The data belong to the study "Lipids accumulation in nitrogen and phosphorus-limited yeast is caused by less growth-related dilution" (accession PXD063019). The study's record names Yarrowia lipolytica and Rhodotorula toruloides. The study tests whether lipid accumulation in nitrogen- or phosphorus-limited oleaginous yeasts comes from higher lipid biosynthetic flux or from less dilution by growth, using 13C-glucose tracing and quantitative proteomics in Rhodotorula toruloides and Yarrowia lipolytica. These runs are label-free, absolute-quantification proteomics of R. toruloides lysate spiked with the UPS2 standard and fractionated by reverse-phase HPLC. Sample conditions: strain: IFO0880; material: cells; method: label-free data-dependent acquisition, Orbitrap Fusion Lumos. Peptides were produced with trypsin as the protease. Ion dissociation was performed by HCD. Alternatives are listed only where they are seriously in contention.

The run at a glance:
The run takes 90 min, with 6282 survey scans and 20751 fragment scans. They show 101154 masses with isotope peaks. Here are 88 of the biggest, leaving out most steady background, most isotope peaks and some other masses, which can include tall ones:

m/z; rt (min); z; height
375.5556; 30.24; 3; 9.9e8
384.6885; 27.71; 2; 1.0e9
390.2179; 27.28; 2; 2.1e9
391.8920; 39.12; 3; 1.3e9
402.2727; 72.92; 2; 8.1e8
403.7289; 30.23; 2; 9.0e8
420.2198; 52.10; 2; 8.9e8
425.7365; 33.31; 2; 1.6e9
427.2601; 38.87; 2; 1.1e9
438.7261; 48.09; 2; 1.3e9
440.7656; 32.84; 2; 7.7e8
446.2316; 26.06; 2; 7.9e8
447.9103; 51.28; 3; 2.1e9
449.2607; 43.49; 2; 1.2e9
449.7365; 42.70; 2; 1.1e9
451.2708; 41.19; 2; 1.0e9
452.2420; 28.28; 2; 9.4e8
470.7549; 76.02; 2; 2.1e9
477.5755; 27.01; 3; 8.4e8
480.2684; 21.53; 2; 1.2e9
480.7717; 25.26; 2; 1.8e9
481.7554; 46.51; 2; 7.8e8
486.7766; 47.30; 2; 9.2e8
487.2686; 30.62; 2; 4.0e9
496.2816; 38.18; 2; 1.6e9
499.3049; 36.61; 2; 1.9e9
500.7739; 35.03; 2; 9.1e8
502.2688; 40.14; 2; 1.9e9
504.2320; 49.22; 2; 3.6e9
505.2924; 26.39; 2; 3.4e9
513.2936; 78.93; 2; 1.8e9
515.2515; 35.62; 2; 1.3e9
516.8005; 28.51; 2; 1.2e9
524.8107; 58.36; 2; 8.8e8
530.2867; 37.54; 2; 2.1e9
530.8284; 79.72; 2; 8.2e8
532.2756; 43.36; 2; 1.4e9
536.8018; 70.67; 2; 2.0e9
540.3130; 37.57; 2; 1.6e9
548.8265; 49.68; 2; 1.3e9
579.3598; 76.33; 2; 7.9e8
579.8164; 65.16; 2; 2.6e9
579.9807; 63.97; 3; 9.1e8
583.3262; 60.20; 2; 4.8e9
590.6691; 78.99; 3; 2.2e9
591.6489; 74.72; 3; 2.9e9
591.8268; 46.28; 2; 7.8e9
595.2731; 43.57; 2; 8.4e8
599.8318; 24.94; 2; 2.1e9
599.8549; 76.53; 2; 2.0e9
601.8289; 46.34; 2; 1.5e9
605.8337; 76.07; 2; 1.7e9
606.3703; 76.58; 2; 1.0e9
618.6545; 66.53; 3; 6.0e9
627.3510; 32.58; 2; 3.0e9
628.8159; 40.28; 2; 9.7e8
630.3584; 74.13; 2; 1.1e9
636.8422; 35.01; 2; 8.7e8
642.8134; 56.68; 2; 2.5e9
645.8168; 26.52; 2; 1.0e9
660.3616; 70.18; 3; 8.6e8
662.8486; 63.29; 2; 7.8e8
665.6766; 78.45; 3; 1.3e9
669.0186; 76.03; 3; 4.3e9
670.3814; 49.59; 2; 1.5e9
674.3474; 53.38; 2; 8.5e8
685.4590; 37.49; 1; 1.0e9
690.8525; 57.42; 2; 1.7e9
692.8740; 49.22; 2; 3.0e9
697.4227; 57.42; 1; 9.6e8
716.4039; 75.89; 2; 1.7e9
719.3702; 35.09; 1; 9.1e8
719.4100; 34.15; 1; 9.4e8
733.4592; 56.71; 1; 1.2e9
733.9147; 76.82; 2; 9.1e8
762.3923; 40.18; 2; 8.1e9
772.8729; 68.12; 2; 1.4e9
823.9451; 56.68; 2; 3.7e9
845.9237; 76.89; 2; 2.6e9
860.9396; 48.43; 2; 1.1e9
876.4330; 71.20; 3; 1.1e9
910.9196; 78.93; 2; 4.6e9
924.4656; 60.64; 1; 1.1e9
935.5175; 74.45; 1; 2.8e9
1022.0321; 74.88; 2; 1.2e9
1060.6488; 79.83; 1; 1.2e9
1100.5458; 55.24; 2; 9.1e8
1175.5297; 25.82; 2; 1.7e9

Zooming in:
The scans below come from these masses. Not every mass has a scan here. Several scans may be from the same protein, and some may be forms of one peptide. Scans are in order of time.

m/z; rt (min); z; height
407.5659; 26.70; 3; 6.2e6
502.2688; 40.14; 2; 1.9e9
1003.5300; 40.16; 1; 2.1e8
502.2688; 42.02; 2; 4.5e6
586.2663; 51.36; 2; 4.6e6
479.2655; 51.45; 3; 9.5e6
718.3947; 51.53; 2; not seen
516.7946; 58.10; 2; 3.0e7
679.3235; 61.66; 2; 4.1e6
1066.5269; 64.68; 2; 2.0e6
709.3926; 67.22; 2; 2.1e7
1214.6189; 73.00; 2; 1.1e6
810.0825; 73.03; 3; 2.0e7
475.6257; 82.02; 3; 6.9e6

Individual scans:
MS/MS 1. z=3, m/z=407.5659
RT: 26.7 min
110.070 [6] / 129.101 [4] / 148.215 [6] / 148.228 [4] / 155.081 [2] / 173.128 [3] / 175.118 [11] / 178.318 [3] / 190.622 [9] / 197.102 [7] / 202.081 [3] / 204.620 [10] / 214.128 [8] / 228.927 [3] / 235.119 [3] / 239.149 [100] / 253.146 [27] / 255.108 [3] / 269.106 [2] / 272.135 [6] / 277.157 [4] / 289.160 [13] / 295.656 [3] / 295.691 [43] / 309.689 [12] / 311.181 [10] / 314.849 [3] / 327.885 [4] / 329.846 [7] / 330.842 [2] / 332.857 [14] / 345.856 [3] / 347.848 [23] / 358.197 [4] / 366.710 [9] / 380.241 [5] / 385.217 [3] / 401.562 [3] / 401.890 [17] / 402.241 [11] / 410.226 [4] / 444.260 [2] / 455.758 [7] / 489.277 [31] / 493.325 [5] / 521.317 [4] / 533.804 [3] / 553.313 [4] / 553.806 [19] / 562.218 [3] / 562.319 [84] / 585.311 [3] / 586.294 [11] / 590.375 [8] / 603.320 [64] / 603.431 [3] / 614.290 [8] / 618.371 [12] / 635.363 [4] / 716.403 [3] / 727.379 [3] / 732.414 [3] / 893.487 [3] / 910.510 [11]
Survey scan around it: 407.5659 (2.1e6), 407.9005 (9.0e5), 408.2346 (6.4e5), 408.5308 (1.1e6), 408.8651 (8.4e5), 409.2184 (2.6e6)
Explained peaks:
- 175.118: y1 +R
- 289.160: y2 +N
- 402.241: y3 +L
- 489.277: y4 +S
- 603.320: y5 +N
- 716.403: y6 +I
- 910.510: y8 +PP
- 455.758: y8^2+
- 533.804: y9^2+ +R
- 562.319: y10^2+ +G
- 155.081: b2 +PG
- 311.181: b3 +R
- 204.620: b4^2+ +P
- 253.146: b5^2+ +P
- 618.371: b6 +I
- 309.689: b6^2+
- 732.414: b7 +N
- 366.710: b7^2+
- 410.226: b8^2+ +S
- 272.135: y2-NH3
- 385.217: y3-NH3
- 585.311: y5-H2O
- 586.294: y5-NH3
- 893.487: y8-NH3
- 553.313: y10-H2O^2+
- 553.806: y10-NH3^2+
- 358.197: b7-NH3^2+
- 590.375: a6
- 401.562: precursor-H2O^3+
- 401.890: precursor-NH3^3+
- 202.081: internal NS
- 214.128: internal GR
Candidate: PGRPPINSLNR
Match probability: 99%
From: Inositol-3-phosphate synthase (FGENESH: predicted gene_12.62, A0A0K3CS79)

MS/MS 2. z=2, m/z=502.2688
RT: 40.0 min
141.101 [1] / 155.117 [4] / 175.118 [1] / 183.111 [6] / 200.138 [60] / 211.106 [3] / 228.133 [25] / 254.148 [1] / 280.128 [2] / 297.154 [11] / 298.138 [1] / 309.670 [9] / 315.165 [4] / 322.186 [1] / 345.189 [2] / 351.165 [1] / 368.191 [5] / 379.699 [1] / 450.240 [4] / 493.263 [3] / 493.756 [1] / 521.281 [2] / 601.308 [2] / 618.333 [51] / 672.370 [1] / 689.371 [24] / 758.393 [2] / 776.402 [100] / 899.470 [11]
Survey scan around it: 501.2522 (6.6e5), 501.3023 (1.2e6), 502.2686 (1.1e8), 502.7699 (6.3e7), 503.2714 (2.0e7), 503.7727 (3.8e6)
Explained peaks:
- 175.118: y1 +R
- 322.186: y2 +F
- 450.240: y3 +Q
- 521.281: y4 +A
- 618.333: y5 +P
- 309.670: y5^2+
- 689.371: y6 +A
- 345.189: y6^2+
- 776.402: y7 +S
- 228.133: b2 +NL
- 315.165: b3 +S
- 601.308: y5-NH3
- 758.393: y7-H2O
- 379.699: y7-H2O^2+
- 211.106: b2-NH3
- 297.154: b3-H2O
- 298.138: b3-NH3
- 368.191: b4-H2O
- 200.138: a2
- 493.263: precursor-H2O^2+
- 493.756: precursor-NH3^2+
Candidate: NLSAPAQFR
Match probability: 99%
From: Inositol-3-phosphate synthase (FGENESH: predicted gene_12.62, A0A0K3CS79)

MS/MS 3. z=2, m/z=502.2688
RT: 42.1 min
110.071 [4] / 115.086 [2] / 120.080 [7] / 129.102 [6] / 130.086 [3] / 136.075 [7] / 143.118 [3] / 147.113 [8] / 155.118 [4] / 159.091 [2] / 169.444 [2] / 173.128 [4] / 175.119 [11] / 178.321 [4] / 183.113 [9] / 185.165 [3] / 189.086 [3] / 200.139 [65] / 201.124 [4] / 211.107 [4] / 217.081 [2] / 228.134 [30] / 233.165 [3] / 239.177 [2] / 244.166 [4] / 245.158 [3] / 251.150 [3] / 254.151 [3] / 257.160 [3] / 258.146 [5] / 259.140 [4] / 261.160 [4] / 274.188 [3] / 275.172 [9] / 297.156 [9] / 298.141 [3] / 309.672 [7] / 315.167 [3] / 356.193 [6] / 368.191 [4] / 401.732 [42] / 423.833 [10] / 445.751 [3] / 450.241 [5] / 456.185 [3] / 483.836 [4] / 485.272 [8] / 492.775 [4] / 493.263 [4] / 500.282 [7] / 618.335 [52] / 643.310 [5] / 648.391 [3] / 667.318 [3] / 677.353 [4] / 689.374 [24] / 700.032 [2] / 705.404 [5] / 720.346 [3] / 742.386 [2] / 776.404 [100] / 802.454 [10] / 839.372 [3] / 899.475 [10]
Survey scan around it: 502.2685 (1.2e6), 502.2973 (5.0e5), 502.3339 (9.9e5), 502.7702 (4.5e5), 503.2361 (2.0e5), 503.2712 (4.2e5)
Same precursor as scan 2, but 2 min later. Recurring here: scan 2's b2, b3, y1, y3, y5, y5^2+, y6 and y7.
Explained peaks:
- 175.119: y1 +R
- 450.241: y3 +QF
- 618.335: y5 +PA
- 309.672: y5^2+
- 689.374: y6 +A
- 776.404: y7 +S
- 228.134: b2 +NL
- 315.167: b3 +S
- 211.107: b2-NH3
- 297.156: b3-H2O
- 298.141: b3-NH3
- 368.191: b4-H2O
- 200.139: a2
- 493.263: precursor-H2O^2+
- 173.128: internal LS-CO
- 183.113: internal LS-H2O
- 201.124: internal LS
- 120.080: imm(F)
Candidate: NLSAPAQFR
Match probability: 98%
From: Inositol-3-phosphate synthase (FGENESH: predicted gene_12.62, A0A0K3CS79)

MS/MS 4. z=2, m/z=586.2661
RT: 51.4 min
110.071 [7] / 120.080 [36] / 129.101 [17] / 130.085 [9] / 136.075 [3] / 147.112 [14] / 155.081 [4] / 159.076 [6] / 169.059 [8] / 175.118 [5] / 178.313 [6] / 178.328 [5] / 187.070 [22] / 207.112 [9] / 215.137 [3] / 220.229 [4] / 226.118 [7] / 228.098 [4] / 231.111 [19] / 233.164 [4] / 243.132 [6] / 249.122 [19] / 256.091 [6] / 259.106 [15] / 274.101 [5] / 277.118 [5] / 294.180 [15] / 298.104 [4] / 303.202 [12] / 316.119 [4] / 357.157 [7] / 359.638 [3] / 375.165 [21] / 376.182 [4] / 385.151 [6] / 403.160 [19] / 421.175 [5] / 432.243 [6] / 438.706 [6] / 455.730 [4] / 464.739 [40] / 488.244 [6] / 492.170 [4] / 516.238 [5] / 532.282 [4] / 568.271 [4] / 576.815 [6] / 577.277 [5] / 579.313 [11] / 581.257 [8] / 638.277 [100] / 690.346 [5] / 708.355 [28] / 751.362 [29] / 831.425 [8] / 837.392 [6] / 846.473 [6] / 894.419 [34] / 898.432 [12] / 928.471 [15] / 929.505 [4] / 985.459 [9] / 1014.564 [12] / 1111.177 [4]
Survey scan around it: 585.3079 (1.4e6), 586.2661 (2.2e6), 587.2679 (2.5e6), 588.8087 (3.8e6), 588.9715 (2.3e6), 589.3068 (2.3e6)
Explained peaks:
- 147.112: y1 +K
- 294.180: y2 +F
- 581.257: y5 +GDD
- 638.277: y6 +G
- 751.362: y7 +I
- 376.182: y7^2+
- 898.432: y8 +F
- 985.459: y9 +S
- 187.070: b2 +EG
- 274.101: b3 +S
- 421.175: b4 +F
- 129.101: y1-H2O
- 130.085: y1-NH3
- 169.059: b2-H2O
- 256.091: b3-H2O
- 403.160: b4-H2O
- 516.238: b5-H2O
- 159.076: a2
- 120.080: imm(F)
Candidate: EGSFIGGDDFK
Match probability: 99%
From: Inositol-3-phosphate synthase (FGENESH: predicted gene_12.62, A0A0K3CS79)

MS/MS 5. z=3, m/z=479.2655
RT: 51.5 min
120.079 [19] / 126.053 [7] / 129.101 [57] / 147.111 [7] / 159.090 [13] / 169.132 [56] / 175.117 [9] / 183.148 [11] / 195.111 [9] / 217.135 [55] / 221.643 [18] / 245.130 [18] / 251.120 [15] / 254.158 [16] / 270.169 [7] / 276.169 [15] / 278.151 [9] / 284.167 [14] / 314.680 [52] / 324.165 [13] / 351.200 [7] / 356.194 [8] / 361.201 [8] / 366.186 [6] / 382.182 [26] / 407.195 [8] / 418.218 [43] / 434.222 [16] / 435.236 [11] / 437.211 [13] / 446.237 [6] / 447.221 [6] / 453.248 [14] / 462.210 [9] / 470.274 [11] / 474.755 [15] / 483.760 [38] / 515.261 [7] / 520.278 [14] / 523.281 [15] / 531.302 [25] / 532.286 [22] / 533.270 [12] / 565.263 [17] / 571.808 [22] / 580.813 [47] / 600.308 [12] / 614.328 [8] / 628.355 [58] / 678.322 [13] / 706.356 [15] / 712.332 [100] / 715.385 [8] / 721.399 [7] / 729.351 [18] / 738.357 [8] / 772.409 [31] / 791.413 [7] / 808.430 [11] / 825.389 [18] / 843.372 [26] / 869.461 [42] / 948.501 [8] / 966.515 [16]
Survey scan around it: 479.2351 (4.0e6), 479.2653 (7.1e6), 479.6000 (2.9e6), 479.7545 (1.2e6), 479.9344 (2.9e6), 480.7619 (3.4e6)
Explained peaks:
- 175.117: y1 +R
- 361.201: y2 +W
- 418.218: y3 +G
- 531.302: y4 +I
- 628.355: y5 +P
- 314.680: y5^2+
- 715.385: y6 +S
- 772.409: y7 +G
- 869.461: y8 +P
- 435.236: y8^2+
- 966.515: y9 +P
- 483.760: y9^2+
- 532.286: y10^2+ +P
- 580.813: y11^2+ +P
- 276.169: b2 +FK
- 470.274: b4 +PP
- 284.167: b5^2+ +P
- 721.399: b7 +PG
- 808.430: b8 +S
- 453.248: b9^2+ +P
- 948.501: y9-H2O
- 474.755: y9-H2O^2+
- 523.281: y10-H2O^2+
- 571.808: y11-H2O^2+
- 356.194: b3-NH3
- 791.413: b8-NH3
- 195.111: internal PP
- 446.237: internal PPPPG
- 533.270: internal PPPPGS
- 120.079: imm(F)
- 159.090: imm(W)
Candidate: FKPPPPGSPIGWR
Match probability: 99%
From: Glutamate--cysteine ligase (FGENESH: predicted gene_2.91, A0A0K3CD10)

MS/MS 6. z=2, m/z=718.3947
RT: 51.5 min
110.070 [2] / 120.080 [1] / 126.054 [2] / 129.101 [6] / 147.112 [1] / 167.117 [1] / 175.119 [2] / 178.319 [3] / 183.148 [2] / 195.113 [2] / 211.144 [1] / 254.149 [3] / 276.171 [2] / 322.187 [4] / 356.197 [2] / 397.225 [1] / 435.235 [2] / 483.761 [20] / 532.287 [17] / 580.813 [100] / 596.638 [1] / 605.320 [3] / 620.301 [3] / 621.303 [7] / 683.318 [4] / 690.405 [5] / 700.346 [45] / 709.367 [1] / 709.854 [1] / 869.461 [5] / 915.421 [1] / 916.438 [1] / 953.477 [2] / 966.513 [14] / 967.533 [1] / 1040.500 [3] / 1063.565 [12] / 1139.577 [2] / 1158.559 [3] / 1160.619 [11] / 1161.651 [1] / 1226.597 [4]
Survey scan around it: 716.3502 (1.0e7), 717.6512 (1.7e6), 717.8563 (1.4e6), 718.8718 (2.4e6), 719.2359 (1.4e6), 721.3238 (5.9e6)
Same neutral mass as scan 5, in a different charge state and at about the same time. Shared peaks include scan 5's b2, y1, y8, y8^2+, y9, y9^2+, y10^2+ and y11^2+.
Explained peaks:
- 175.119: y1 +R
- 869.461: y8
- 435.235: y8^2+
- 966.513: y9 +P
- 483.761: y9^2+
- 1063.565: y10 +P
- 532.287: y10^2+
- 1160.619: y11 +P
- 580.813: y11^2+
- 276.171: b2 +FK
- 356.197: b3-NH3
- 167.117: internal PP-CO
- 183.148: internal PI-CO
- 195.113: internal PP
- 211.144: internal PI
- 120.080: imm(F)
Candidate: FKPPPPGSPIGWR
Match probability: 90%
From: Glutamate--cysteine ligase (FGENESH: predicted gene_2.91, A0A0K3CD10)

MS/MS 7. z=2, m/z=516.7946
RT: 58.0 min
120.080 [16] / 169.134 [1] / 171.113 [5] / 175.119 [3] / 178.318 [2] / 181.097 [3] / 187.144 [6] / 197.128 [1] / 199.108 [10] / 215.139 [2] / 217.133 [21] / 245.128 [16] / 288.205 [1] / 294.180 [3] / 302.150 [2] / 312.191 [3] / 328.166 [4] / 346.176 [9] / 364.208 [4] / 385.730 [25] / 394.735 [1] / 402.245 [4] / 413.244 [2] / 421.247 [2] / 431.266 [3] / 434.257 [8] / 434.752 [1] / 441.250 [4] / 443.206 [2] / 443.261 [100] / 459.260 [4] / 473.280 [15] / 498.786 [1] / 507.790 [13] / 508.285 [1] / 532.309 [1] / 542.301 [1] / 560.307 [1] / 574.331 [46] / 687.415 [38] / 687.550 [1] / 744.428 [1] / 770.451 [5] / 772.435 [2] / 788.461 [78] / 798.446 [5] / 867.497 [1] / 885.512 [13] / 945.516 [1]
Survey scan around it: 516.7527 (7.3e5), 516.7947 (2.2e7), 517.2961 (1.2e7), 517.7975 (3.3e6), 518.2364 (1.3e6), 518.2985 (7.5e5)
Explained peaks:
- 175.119: y1 +R
- 288.205: y2 +I
- 402.245: y3 +N
- 473.280: y4 +A
- 574.331: y5 +T
- 687.415: y6 +L
- 788.461: y7 +T
- 394.735: y7^2+
- 885.512: y8 +P
- 443.261: y8^2+
- 245.128: b2 +FP
- 346.176: b3 +T
- 459.260: b4 +L
- 560.307: b5 +T
- 770.451: y7-H2O
- 385.730: y7-H2O^2+
- 867.497: y8-H2O
- 434.257: y8-H2O^2+
- 434.752: y8-NH3^2+
- 328.166: b3-H2O
- 441.250: b4-H2O
- 542.301: b5-H2O
- 217.133: a2
- 431.266: a4
- 532.309: a5
- 507.790: precursor-H2O^2+
- 508.285: precursor-NH3^2+
- 171.113: internal PT-CO
- 181.097: internal PT-H2O
- 187.144: internal TL-CO
- 197.128: internal TL-H2O
- 199.108: internal PT
- 215.139: internal TL
- 294.180: internal PTL-H2O
- 312.191: internal PTL
- 120.080: imm(F)
Candidate: FPTLTANIR
Match probability: 99%
From: Glutamate--cysteine ligase (FGENESH: predicted gene_2.91, A0A0K3CD10)

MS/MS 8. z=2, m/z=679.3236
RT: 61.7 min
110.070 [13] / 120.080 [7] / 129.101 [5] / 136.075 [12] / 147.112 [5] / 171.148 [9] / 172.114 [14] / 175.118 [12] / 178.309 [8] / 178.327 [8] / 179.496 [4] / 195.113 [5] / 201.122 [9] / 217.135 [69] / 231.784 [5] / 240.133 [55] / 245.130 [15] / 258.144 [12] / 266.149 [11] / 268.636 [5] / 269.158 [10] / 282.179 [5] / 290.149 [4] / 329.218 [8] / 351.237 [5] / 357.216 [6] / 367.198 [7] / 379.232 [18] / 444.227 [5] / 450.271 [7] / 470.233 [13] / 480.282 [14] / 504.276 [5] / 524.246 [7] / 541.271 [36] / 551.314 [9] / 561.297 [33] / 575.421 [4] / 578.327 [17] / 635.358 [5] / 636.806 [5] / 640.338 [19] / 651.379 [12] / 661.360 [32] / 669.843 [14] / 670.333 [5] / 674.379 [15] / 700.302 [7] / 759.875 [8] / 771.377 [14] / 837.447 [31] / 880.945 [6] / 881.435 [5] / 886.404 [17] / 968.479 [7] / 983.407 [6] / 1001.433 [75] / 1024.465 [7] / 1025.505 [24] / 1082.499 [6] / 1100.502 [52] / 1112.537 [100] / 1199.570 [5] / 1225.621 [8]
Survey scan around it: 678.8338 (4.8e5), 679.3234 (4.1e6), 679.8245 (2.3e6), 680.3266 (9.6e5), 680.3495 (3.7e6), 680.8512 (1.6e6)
Explained peaks:
- 269.158: y2 +HL
- 470.233: y4 +SN
- 541.271: y5 +A
- 640.338: y6 +V
- 771.377: y7 +M
- 886.404: y8 +D
- 1001.433: y9 +D
- 1100.502: y10 +V
- 1199.570: y11 +V
- 258.144: b3 +ASV
- 357.216: b4 +V
- 524.246: y5-NH3
- 1082.499: y10-H2O
- 240.133: b3-H2O
- 700.302: b7-H2O
- 329.218: a4
- 110.070: imm(H)
Candidate: ASVVDDMVASNHL
Match probability: 99%
From: Inositol-3-phosphate synthase (FGENESH: predicted gene_12.62, A0A0K3CS79)

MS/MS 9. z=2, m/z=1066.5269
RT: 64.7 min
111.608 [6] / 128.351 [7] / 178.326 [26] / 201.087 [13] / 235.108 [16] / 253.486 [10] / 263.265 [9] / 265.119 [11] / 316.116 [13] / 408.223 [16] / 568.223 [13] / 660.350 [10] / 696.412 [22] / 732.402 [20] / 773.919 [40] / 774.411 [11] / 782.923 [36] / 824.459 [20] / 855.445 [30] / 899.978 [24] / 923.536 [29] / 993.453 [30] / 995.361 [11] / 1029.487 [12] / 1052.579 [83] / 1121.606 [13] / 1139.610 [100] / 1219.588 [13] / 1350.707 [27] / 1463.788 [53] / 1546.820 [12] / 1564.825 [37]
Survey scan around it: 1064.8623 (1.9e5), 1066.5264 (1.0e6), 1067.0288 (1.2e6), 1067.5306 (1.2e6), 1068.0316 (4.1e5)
Explained peaks:
- 568.223: y5
- 993.453: y9
- 696.412: b6
- 824.459: b7 +Q
- 923.536: b8 +V
- 1052.579: b9 +E
- 1139.610: b10 +S
- 1350.707: b12 +PN
- 1463.788: b13 +L
- 732.402: b13^2+
- 1564.825: b14 +T
- 782.923: b14^2+
- 899.978: b16^2+ +YA
- 316.116: y3-H2O
- 1121.606: b10-H2O
- 1546.820: b14-H2O
- 773.919: b14-H2O^2+
- 774.411: b14-NH3^2+
- 855.445: b15-H2O^2+
- 201.087: internal AE
- 235.108: internal YA
- 265.119: internal TY
Candidate: RPLESIQVESPNLTYAEDA
Match probability: 99%
From: Inositol-3-phosphate synthase (FGENESH: predicted gene_12.62, A0A0K3CS79)

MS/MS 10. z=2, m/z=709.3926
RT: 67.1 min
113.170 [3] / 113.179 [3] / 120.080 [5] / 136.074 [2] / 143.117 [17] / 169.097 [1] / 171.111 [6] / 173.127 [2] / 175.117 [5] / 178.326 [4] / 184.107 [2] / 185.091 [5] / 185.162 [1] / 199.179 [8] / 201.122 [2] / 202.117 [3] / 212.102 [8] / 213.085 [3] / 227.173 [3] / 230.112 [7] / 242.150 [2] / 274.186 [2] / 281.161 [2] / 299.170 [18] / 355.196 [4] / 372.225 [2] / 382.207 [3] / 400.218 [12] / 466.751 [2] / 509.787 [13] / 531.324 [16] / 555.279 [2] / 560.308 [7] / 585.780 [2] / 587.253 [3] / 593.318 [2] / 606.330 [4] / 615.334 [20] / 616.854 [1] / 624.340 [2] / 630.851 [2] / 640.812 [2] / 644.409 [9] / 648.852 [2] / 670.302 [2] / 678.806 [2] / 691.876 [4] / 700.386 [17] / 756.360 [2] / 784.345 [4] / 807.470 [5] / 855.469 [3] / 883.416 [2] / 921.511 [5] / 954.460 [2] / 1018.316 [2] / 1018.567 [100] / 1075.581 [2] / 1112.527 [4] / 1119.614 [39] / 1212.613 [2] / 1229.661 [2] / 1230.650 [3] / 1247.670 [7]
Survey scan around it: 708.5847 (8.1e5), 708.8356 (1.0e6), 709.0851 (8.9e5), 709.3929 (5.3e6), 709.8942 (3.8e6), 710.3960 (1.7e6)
Explained peaks:
- 175.117: y1 +R
- 274.186: y2 +V
- 531.324: y5 +GSL
- 644.409: y6 +I
- 807.470: y7 +Y
- 921.511: y8 +N
- 1018.567: y9 +P
- 509.787: y9^2+
- 1119.614: y10 +T
- 560.308: y10^2+
- 1247.670: y11 +Q
- 624.340: y11^2+
- 171.111: b2 +GI
- 299.170: b3 +Q
- 400.218: b4 +T
- 1229.661: y11-H2O
- 1230.650: y11-NH3
- 615.334: y11-H2O^2+
- 281.161: b3-H2O
- 382.207: b4-H2O
- 756.360: b7-H2O
- 143.117: a2
- 372.225: a4
- 700.386: precursor-H2O^2+
- 173.127: internal SL-CO
- 184.107: internal PN-CO
- 201.122: internal SL
- 202.117: internal QT-CO
- 212.102: internal PN
- 230.112: internal QT
- 242.150: internal IQ
- 136.074: imm(Y)
Candidate: GIQTPNYIGSLVR
Match probability: 99%
From: Inositol-3-phosphate synthase (FGENESH: predicted gene_12.62, A0A0K3CS79)

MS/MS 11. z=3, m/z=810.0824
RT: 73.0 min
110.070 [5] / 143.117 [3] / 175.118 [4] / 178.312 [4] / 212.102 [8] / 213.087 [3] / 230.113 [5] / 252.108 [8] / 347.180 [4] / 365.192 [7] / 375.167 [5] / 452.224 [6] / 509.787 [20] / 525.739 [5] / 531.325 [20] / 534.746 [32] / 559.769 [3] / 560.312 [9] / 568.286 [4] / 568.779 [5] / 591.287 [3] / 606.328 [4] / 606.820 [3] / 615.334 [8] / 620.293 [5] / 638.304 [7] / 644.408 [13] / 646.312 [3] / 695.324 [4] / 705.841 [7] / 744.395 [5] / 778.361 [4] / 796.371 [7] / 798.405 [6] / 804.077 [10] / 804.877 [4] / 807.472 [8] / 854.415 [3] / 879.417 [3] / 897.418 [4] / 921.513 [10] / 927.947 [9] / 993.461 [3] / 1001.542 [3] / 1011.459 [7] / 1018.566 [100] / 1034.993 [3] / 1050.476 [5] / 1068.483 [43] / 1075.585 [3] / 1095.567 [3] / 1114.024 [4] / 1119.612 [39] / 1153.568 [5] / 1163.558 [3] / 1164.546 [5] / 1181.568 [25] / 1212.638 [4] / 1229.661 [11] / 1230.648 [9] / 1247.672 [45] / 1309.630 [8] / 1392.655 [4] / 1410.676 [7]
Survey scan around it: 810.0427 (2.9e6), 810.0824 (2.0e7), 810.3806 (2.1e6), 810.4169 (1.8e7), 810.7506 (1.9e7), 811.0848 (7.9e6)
Relative to scan 10, the neutral mass is about 1010.45 Da heavier. The peaks in common include scan 10's y6, y7, y8, y9, y9^2+, y10, y10^2+ and y11. Moved by the same mass: that scan's b2 to 1181.568 (b11 here), b3 to 1309.630 (b12 here), b4 to 1410.676 (b13 here).
Explained peaks:
- 175.118: y1 +R
- 531.325: y5
- 644.408: y6 +I
- 807.472: y7 +Y
- 921.513: y8 +N
- 1018.566: y9 +P
- 509.787: y9^2+
- 1119.612: y10 +T
- 560.312: y10^2+
- 1247.672: y11 +Q
- 252.108: b2 +HN
- 365.192: b3 +I
- 452.224: b4 +S
- 638.304: b5 +W
- 695.324: b6 +G
- 796.371: b7 +T
- 897.418: b8 +T
- 1011.459: b9 +N
- 1068.483: b10 +G
- 534.746: b10^2+
- 1181.568: b11 +I
- 591.287: b11^2+
- 1309.630: b12 +Q
- 1410.676: b13 +T
- 705.841: b13^2+
- 1001.542: y9-NH3
- 1229.661: y11-H2O
- 1230.648: y11-NH3
- 615.334: y11-H2O^2+
- 347.180: b3-H2O
- 620.293: b5-H2O
- 778.361: b7-H2O
- 879.417: b8-H2O
- 993.461: b9-H2O
- 1050.476: b10-H2O
- 525.739: b10-H2O^2+
- 1163.558: b11-H2O
- 1164.546: b11-NH3
- 646.312: b12-H2O^2+
- 1392.655: b13-H2O
- 1153.568: a11
- 804.077: precursor-H2O^3+
- 212.102: internal PN
- 230.113: internal QT
- 375.167: internal PNY
- 110.070: imm(H)
Candidate: HNISWGTTNGIQTPNYIGSLVR
Match probability: 99%
From: Inositol-3-phosphate synthase (FGENESH: predicted gene_12.62, A0A0K3CS79)

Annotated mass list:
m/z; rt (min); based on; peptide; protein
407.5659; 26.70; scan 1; PGRPPINSLNR; Inositol-3-phosphate synthase (A0A0K3CS79)
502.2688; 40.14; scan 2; NLSAPAQFR; Inositol-3-phosphate synthase (A0A0K3CS79)
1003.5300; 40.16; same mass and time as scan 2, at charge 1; NLSAPAQFR; Inositol-3-phosphate synthase (A0A0K3CS79)
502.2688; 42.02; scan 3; NLSAPAQFR; Inositol-3-phosphate synthase (A0A0K3CS79)
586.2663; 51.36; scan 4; EGSFIGGDDFK; Inositol-3-phosphate synthase (A0A0K3CS79)
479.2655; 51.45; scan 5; FKPPPPGSPIGWR; Glutamate--cysteine ligase (A0A0K3CD10)
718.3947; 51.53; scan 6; FKPPPPGSPIGWR; Glutamate--cysteine ligase (A0A0K3CD10)
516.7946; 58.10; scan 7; FPTLTANIR; Glutamate--cysteine ligase (A0A0K3CD10)
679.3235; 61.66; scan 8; ASVVDDMVASNHL; Inositol-3-phosphate synthase (A0A0K3CS79)
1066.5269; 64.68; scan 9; RPLESIQVESPNLTYAEDA; Inositol-3-phosphate synthase (A0A0K3CS79)
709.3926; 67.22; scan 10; GIQTPNYIGSLVR; Inositol-3-phosphate synthase (A0A0K3CS79)
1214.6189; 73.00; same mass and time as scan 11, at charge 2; HNISWGTTNGIQTPNYIGSLVR; Inositol-3-phosphate synthase (A0A0K3CS79)
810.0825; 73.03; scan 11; HNISWGTTNGIQTPNYIGSLVR; Inositol-3-phosphate synthase (A0A0K3CS79)
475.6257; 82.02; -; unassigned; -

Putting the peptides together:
- Scans 1, 2, 3, 4, 8, 9, 10 and 11: 7 peptides of Inositol-3-phosphate synthase (FGENESH: predicted gene_12.62, A0A0K3CS79). These scans cover residues 54-72, 140-161, 354-364, 401-409, 416-428 and 547-557 of its 588 residues.
- Scans 5, 6 and 7: 2 peptides of Glutamate--cysteine ligase (FGENESH: predicted gene_2.91, A0A0K3CD10). These scans cover residues 203-211 and 440-452 of its 784 residues.